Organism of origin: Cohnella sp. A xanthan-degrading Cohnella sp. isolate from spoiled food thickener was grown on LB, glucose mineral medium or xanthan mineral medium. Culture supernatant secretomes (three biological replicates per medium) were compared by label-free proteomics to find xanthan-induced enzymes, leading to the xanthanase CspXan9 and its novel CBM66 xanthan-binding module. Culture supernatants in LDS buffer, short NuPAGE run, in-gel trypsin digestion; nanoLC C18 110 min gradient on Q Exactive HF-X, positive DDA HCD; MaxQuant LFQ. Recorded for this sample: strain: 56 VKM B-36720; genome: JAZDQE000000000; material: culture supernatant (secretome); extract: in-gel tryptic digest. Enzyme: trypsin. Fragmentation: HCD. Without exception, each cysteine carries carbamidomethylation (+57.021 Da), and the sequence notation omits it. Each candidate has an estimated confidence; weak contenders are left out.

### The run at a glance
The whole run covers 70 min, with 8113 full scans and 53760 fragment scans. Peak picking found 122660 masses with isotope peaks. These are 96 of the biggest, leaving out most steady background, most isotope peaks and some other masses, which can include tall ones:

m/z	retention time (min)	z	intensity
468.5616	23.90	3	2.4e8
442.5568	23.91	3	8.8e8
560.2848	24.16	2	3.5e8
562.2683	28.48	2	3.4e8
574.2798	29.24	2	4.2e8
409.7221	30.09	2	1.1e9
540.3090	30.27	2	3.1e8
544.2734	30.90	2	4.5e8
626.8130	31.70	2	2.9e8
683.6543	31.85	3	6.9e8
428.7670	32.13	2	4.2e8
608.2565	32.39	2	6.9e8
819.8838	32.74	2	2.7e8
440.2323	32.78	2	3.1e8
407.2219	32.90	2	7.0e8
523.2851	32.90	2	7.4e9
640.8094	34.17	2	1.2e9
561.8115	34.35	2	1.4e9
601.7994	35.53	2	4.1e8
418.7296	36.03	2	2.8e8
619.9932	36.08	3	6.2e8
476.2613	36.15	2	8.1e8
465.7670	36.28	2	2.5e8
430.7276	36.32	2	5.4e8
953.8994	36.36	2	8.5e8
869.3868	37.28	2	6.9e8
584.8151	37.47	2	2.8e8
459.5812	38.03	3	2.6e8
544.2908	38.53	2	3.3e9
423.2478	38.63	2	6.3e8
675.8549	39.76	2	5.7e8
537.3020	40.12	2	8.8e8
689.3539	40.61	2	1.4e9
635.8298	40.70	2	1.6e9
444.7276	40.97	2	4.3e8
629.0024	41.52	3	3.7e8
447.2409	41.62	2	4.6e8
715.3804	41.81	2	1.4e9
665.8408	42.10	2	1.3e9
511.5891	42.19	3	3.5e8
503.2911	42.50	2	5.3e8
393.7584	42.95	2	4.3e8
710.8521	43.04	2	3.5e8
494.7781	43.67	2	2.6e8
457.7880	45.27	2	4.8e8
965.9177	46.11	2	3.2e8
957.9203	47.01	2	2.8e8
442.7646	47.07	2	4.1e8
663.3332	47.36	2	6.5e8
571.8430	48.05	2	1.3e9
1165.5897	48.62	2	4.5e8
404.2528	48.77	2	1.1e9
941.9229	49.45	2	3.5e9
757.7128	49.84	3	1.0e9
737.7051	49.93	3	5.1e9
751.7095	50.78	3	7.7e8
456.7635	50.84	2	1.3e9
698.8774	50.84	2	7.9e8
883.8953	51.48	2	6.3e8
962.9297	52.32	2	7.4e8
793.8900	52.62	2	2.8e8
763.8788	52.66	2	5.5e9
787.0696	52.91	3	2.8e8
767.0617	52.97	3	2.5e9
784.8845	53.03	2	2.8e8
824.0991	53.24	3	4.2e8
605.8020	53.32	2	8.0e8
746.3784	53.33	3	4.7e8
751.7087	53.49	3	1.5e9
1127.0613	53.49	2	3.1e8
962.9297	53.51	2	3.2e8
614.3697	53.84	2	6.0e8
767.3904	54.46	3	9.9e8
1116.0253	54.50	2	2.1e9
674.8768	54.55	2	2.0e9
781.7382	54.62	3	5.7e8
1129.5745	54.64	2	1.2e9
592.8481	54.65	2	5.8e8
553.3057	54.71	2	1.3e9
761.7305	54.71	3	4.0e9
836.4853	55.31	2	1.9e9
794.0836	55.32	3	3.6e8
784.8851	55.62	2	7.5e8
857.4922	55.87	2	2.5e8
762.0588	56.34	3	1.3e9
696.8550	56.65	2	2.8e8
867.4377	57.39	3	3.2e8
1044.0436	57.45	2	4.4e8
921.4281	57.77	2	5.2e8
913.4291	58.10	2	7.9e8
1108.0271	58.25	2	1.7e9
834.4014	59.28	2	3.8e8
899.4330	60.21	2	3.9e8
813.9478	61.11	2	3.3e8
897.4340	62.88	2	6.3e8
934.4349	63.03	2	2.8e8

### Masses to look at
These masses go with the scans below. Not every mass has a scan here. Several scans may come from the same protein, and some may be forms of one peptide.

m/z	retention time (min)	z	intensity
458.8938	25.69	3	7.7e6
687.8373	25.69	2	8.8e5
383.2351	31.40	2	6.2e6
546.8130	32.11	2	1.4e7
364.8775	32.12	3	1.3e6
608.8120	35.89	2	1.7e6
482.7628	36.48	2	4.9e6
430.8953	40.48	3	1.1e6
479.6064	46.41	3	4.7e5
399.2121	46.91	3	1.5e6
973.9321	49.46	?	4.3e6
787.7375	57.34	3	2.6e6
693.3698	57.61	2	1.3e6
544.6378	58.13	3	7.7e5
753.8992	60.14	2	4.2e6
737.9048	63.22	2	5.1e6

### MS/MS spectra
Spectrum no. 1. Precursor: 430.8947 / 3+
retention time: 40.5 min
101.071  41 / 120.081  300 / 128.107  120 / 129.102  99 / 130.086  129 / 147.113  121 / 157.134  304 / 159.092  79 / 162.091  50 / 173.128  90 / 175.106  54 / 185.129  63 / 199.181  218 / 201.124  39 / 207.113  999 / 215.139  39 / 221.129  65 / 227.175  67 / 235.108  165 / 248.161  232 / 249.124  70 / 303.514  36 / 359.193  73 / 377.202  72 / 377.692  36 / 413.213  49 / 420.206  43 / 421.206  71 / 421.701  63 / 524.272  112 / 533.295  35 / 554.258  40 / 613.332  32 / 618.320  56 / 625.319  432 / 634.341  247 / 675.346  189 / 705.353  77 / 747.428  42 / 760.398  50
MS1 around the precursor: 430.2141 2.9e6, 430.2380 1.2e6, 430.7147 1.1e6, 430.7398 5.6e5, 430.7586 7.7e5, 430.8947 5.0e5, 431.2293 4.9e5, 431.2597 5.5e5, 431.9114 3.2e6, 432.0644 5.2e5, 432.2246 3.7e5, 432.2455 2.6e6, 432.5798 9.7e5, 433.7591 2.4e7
Peak assignments: 147.113 y1 +K | 413.213 y3 +HE | 207.113 y3++ | 613.332 y5 +SI | 760.398 y6 +F | 129.102 y1-H2O | 130.086 y1-NH3 | 175.106 a2 | 101.071 immonium Q | 120.081 immonium F
Candidates:
* TTSLQFSIHEK	0.70
Protein: Flagellar protein FlaG (KB449_35850, A0ABT6TU72, Cohnella hashimotonis), if the peptide is right

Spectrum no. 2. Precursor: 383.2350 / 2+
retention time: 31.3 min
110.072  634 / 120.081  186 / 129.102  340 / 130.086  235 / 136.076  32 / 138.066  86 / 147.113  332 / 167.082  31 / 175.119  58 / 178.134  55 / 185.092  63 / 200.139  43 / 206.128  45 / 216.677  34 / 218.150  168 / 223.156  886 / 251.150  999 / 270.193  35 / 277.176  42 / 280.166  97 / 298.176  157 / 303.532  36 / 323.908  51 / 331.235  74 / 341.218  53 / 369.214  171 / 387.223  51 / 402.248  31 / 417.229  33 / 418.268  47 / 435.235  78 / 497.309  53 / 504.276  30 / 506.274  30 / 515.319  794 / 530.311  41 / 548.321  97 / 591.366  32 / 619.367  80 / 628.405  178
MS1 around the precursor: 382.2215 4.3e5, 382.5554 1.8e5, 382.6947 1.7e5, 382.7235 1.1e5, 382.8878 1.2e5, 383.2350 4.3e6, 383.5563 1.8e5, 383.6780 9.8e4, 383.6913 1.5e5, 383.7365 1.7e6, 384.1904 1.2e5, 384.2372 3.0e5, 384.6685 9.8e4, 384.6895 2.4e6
Peak assignments: 147.113 y1 +K | 218.150 y2 +A | 331.235 y3 +L | 418.268 y4 +S | 515.319 y5 +P | 628.405 y6 +L | 251.150 b2 +HL | 435.235 b4 +PS | 548.321 b5 +L | 129.102 y1-H2O | 130.086 y1-NH3 | 200.139 y2-H2O | 497.309 y5-H2O | 417.229 b4-H2O | 530.311 b5-H2O | 223.156 a2 | 167.082 internal PS-H2O | 185.092 internal PS | 280.166 internal LPS-H2O | 298.176 internal LPS | 369.214 internal PSLA | 110.072 immonium H
Candidates:
* HLPSLAK	0.99
Protein: Gfo/Idh/MocA family oxidoreductase (KB449_19410, A0ABT6TJY5, Cohnella hashimotonis)

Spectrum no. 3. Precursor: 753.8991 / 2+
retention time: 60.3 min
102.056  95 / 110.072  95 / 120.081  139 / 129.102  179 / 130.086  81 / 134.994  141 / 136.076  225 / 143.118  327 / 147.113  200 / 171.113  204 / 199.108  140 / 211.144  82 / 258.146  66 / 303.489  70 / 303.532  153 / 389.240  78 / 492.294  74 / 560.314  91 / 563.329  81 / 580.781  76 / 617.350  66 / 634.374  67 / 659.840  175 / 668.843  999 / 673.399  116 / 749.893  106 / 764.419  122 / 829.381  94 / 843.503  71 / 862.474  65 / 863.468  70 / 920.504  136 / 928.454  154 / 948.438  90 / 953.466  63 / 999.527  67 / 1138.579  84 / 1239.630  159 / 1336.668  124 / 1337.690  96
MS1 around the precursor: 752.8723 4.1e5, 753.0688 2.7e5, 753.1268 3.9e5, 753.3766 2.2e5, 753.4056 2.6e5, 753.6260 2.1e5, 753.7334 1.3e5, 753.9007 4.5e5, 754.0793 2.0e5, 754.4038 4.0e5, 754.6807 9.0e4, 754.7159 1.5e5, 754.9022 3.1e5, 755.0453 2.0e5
Peak assignments: 147.113 y1 +K | 389.240 y3 +LE | 617.350 y5 +LD | 764.419 y6 +F | 920.504 y8 +GV | 1138.579 y9 +W(diox) | 1239.630 y10 +T | 1336.668 y11 +P | 668.843 y11++ | 171.113 b2 +AV | 129.102 y1-H2O | 130.086 y1-NH3 | 258.146 y2-H2O | 659.840 y11-H2O++ | 143.118 a2 | 199.108 internal PT | 102.056 immonium E | 120.081 immonium F
Candidates:
* AVPTW(diox)GVFLDLEK	0.90
Protein: Gfo/Idh/MocA family oxidoreductase (KB449_19410, A0ABT6TJY5, Cohnella hashimotonis)

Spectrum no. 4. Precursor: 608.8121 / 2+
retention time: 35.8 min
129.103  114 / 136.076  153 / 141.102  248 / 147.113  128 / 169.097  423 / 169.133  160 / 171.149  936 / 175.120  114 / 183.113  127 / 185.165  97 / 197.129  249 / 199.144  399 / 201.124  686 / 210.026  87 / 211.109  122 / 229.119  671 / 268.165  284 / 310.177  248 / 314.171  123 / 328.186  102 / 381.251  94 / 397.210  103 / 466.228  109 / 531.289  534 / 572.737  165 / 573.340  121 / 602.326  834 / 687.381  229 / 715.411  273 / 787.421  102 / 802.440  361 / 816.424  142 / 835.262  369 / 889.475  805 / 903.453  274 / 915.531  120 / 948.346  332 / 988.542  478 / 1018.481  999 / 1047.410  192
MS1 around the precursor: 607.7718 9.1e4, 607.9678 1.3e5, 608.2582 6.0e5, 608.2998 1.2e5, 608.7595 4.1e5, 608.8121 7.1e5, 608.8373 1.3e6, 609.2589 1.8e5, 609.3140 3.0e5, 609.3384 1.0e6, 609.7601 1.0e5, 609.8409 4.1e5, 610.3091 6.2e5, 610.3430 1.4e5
Peak assignments: 175.120 y1 +R | 573.340 y5 | 687.381 y6 +N | 816.424 y7 +E | 903.453 y8 +S | 1018.481 y9 +N(deam) | 199.144 b2 +VV | 314.171 b3 +N(deam) | 171.149 a2
Candidates:
* VVN(deam)SENGEVIR	0.99
Protein: Flagellar protein FlaG (KB449_35850, A0ABT6TU72, Cohnella hashimotonis)

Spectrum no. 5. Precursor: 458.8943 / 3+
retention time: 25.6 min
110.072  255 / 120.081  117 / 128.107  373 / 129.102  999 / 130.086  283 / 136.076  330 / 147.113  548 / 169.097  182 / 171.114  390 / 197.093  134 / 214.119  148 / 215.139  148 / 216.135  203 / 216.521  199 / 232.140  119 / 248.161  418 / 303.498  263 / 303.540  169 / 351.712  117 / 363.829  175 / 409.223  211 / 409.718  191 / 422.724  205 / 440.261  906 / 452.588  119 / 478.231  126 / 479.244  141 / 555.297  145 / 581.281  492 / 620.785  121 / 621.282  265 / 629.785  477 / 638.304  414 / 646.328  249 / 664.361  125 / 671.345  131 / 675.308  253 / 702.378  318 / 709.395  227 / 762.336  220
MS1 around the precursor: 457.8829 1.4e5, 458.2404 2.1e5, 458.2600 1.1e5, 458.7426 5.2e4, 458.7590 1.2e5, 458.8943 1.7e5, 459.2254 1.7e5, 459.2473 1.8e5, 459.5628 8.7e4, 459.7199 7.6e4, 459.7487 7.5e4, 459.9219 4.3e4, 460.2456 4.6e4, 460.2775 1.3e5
Peak assignments: 147.113 y1 +K | 248.161 y2 +T | 709.395 y6 | 581.281 y10++ | 638.304 y11++ +N | 214.119 b2 +VN | 129.102 y1-H2O | 130.086 y1-NH3 | 479.244 y8-H2O++ | 629.785 y11-NH3++ | 197.093 b2-NH3 | 110.072 immonium H | 136.076 immonium Y
Candidates:
* VNGEEHGQLYTK	0.90
Protein: Gfo/Idh/MocA family oxidoreductase (KB449_19410, A0ABT6TJY5, Cohnella hashimotonis)

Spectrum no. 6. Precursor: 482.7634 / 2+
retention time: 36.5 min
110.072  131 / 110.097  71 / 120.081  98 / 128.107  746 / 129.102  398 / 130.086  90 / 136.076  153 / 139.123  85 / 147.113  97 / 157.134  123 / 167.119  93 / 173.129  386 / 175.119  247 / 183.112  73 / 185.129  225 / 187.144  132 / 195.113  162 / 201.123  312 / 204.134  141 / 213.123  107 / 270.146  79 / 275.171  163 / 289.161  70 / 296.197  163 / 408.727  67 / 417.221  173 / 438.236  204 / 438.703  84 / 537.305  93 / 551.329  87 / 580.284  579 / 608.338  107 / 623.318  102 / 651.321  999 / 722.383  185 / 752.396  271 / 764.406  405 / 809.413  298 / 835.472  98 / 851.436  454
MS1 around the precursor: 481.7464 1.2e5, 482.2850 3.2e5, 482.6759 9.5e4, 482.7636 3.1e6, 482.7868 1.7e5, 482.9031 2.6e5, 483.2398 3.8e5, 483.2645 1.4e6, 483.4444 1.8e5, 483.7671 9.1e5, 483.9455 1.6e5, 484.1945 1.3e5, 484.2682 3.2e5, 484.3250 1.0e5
Peak assignments: 175.119 y1 +R | 289.161 y2 +N | 417.221 y3 +Q | 580.284 y4 +Y | 651.321 y5 +A | 764.406 y6 +I | 851.436 y7 +S | 201.123 b2 +LS | 183.112 b2-H2O | 296.197 b3-H2O | 173.129 a2 | 157.134 internal IA-CO | 185.129 internal IA | 136.076 immonium Y
Candidates:
* LSIAYQNR	0.99
Protein: Gfo/Idh/MocA family oxidoreductase (KB449_19410, A0ABT6TJY5, Cohnella hashimotonis)

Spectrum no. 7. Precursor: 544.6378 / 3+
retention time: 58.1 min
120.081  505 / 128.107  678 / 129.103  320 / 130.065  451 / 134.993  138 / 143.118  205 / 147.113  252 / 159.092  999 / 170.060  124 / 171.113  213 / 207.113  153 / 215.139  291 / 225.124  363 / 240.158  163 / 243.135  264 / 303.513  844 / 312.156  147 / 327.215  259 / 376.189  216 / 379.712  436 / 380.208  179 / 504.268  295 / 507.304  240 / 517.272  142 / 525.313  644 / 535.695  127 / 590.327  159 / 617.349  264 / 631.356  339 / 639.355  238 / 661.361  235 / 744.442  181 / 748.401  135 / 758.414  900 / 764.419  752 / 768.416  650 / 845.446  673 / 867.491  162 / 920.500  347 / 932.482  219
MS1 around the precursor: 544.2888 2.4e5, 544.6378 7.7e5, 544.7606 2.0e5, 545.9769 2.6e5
Peak assignments: 147.113 y1 +K | 504.268 y4 +DLE | 617.349 y5 +L | 764.419 y6 +F | 920.500 y8 +GV | 327.215 b3 +RAV | 525.313 b5 +PT | 768.416 b7 +WG | 867.491 b8 +V | 129.103 y1-H2O | 507.304 b5-H2O | 376.189 internal FLD | 120.081 immonium F | 159.092 immonium W
Candidates:
* RAVPTWGVFLDLEK as its M+1 isotope	0.99
Protein: Gfo/Idh/MocA family oxidoreductase (KB449_19410, A0ABT6TJY5, Cohnella hashimotonis)

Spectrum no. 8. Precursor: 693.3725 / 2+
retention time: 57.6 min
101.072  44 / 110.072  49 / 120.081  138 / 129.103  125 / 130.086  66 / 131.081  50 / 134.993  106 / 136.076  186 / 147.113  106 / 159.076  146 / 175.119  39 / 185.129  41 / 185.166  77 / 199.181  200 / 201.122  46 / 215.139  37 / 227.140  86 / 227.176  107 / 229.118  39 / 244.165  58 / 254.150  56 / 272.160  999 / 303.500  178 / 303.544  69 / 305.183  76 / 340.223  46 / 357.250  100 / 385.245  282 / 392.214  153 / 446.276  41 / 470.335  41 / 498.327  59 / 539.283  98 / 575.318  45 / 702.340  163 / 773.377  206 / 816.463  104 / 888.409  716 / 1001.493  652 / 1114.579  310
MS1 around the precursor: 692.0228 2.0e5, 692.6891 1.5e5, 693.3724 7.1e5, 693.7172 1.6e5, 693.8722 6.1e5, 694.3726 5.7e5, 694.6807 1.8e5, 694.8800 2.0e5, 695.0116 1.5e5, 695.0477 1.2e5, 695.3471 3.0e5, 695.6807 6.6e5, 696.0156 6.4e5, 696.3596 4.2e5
Peak assignments: 147.113 y1 +K | 305.183 y3 +GT | 392.214 y4 +S | 539.283 y5 +F | 702.340 y6 +Y | 773.377 y7 +A | 888.409 y8 +D | 1001.493 y9 +I | 1114.579 y10 +L | 159.076 b2 +TG | 272.160 b3 +L | 385.245 b4 +L | 498.327 b5 +I | 129.103 y1-H2O | 130.086 y1-NH3 | 254.150 b3-H2O | 131.081 a2 | 244.165 a3 | 357.250 a4 | 470.335 a5 | 199.181 internal LL-CO | 201.122 internal ID-CO | 227.176 internal LL | 229.118 internal ID | 120.081 immonium F | 136.076 immonium Y
Candidates:
* TGLLIDAYFSGTK	0.99
Protein: Glycerol kinase (glpK, A0A3D9I4Z3, Cohnella phaseoli)

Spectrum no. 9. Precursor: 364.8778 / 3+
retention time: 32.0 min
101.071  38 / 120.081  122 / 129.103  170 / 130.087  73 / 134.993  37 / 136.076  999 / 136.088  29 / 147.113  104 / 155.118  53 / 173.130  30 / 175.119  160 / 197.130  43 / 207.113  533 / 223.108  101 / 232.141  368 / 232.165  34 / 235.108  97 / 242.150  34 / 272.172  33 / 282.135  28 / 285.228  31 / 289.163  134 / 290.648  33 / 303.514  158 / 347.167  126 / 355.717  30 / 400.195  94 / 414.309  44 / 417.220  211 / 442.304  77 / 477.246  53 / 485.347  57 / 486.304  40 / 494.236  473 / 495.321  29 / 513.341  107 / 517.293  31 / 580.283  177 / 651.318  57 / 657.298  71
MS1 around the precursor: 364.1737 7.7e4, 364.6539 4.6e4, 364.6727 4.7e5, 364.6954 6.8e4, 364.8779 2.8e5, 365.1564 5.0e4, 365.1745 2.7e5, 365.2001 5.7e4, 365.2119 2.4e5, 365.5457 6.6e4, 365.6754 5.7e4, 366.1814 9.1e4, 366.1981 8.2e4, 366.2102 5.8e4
Compared with scan 6, this peptide measures about 128.10 Da heavier. The peaks in common include scan 6's y1, y2, y3, y4 and y5.
Peak assignments: 175.119 y1 +R | 289.163 y2 +N | 417.220 y3 +Q | 580.283 y4 +Y | 290.648 y4++ | 651.318 y5 +A | 442.304 b4 | 513.341 b5 +A | 400.195 y3-NH3 | 282.135 y4-NH3++ | 495.321 b5-H2O | 414.309 a4 | 485.347 a5 | 207.113 internal AY-CO | 235.108 internal AY | 101.071 immonium Q | 136.076 immonium Y
Candidates:
* KLSIAYQNR	0.99
Protein: Gfo/Idh/MocA family oxidoreductase (KB449_19410, A0ABT6TJY5, Cohnella hashimotonis)

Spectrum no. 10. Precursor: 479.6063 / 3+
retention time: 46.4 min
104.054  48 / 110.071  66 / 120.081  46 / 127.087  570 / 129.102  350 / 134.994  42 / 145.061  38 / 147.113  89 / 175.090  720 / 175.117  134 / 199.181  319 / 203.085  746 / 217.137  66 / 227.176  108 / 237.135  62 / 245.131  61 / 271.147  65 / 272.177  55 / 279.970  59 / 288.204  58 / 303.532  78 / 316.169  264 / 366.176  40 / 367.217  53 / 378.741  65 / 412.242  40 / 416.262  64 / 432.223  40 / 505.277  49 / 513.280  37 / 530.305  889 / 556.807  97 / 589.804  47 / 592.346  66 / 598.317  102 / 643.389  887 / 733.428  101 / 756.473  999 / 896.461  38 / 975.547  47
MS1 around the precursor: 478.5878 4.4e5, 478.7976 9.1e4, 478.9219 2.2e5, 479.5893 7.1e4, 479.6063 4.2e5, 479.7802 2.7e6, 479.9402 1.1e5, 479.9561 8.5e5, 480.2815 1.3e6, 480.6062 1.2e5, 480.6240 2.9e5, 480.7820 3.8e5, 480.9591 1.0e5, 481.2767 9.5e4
Peak assignments: 175.117 y1 +R | 432.223 y4 +EGA | 896.461 y8 | 505.277 y9++ +I | 598.317 y10++ +W | 513.280 y5-H2O | 589.804 y10-NH3++ | 110.071 immonium H
Candidates:
* IKWILDHVEGAR	0.90
Protein: Glycerol kinase (glpK, A0A3D9I4Z3, Cohnella phaseoli)

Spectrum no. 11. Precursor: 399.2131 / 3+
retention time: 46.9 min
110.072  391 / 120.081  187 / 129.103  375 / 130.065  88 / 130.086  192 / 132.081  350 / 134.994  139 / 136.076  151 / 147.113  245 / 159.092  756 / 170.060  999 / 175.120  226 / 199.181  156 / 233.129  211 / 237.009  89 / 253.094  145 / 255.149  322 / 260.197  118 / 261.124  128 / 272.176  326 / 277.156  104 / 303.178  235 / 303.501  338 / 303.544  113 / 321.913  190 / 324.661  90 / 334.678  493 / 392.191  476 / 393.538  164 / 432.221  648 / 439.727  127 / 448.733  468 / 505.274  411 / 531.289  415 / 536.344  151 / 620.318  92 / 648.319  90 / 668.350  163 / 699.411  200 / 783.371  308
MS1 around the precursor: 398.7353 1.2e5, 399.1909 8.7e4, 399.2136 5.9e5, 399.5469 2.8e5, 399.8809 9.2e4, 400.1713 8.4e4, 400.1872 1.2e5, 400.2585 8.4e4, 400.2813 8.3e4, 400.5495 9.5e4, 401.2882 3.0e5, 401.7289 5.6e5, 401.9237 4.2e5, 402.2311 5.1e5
Peak assignments: 175.120 y1 +R | 303.178 y3 +GA | 432.221 y4 +E | 531.289 y5 +V | 668.350 y6 +H | 334.678 y6++ | 783.371 y7 +D | 392.191 y7++ | 448.733 y8++ +L | 505.274 y9++ +I | 439.727 y8-H2O++ | 272.176 a2 | 393.538 p-NH3+++ | 253.094 internal DH | 110.072 immonium H | 159.092 immonium W
Candidates:
* WILDHVEGAR	0.50
* WLLDHVEGAR	0.50
The I/L forms fit the peaks equally well.
Protein: Glycerol kinase (glpK, A0A3D9I4Z3, Cohnella phaseoli)

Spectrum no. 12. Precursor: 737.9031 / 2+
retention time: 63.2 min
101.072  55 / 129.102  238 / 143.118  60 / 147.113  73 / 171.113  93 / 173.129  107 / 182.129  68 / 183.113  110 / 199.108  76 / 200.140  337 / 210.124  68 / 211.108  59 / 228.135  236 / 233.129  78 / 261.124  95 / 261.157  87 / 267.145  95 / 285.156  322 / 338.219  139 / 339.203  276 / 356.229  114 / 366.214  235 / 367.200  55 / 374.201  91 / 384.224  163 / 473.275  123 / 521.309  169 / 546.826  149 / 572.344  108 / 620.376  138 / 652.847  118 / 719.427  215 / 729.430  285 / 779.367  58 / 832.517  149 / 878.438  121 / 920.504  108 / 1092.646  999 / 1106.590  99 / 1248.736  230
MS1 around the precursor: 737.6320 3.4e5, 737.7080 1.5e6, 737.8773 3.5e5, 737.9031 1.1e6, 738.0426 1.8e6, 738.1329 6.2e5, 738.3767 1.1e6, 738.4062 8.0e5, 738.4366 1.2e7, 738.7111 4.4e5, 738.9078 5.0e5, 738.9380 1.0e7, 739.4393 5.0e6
Relative to scan 3, the neutral mass is about 31.99 Da lighter. Shared peaks include that scan's b2, y1 and y8. Shifted by that mass, divided by the ion's charge: that scan's y9 to 1106.590, y11++ to 652.847.
Peak assignments: 147.113 y1 +K | 920.504 y8 | 1106.590 y9 +W | 652.847 y11++ +PT | 171.113 b2 +AV | 129.102 y1-H2O | 374.201 y6-NH3++ | 143.118 a2
Candidates:
* AVPTWGVFLDLEK	0.90
Protein: Gfo/Idh/MocA family oxidoreductase (KB449_19410, A0ABT6TJY5, Cohnella hashimotonis)
Probably co-isolated: QVGVPYIVVFLNK, 2+, precursor 738.43. Ions: 228.135 b2 | 261.157 y2 | 285.156 b3 | 384.224 b4 | 521.309 y4 | 620.376 y5 | 1092.646 y9 | 1248.736 y11

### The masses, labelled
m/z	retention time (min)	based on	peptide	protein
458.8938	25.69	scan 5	VNGEEHGQLYTK	Gfo/Idh/MocA family oxidoreductase (A0ABT6TJY5)
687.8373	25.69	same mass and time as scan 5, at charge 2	VNGEEHGQLYTK	Gfo/Idh/MocA family oxidoreductase (A0ABT6TJY5)
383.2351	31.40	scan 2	HLPSLAK	Gfo/Idh/MocA family oxidoreductase (A0ABT6TJY5)
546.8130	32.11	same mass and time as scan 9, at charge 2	KLSIAYQNR	Gfo/Idh/MocA family oxidoreductase (A0ABT6TJY5)
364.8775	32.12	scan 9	KLSIAYQNR	Gfo/Idh/MocA family oxidoreductase (A0ABT6TJY5)
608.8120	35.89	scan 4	VVN(deam)SENGEVIR	Flagellar protein FlaG (A0ABT6TU72)
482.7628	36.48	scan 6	LSIAYQNR	Gfo/Idh/MocA family oxidoreductase (A0ABT6TJY5)
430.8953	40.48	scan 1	TTSLQFSIHEK (uncertain)	Flagellar protein FlaG (A0ABT6TU72), if the peptide is right
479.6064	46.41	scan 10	IKWILDHVEGAR	glpK
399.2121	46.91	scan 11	WILDHVEGAR (I or L uncertain)	glpK
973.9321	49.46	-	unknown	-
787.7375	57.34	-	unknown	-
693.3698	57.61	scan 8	TGLLIDAYFSGTK	glpK
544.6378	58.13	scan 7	RAVPTWGVFLDLEK as its M+1 isotope	Gfo/Idh/MocA family oxidoreductase (A0ABT6TJY5)
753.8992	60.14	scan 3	AVPTW(diox)GVFLDLEK	Gfo/Idh/MocA family oxidoreductase (A0ABT6TJY5)
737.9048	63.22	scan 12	AVPTWGVFLDLEK	Gfo/Idh/MocA family oxidoreductase (A0ABT6TJY5)

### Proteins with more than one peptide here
- Scans 2, 3, 5, 6, 7, 9 and 12: 6 peptides of Gfo/Idh/MocA family oxidoreductase (KB449_19410, A0ABT6TJY5, Cohnella hashimotonis). These scans cover residues 19-25, 121-129, 160-173 and 281-292 of its 356 residues.
- Scans 8, 10 and 11: 3 peptides of Glycerol kinase (glpK, A0A3D9I4Z3, Cohnella phaseoli). These scans cover residues 127-151 of its 496 residues.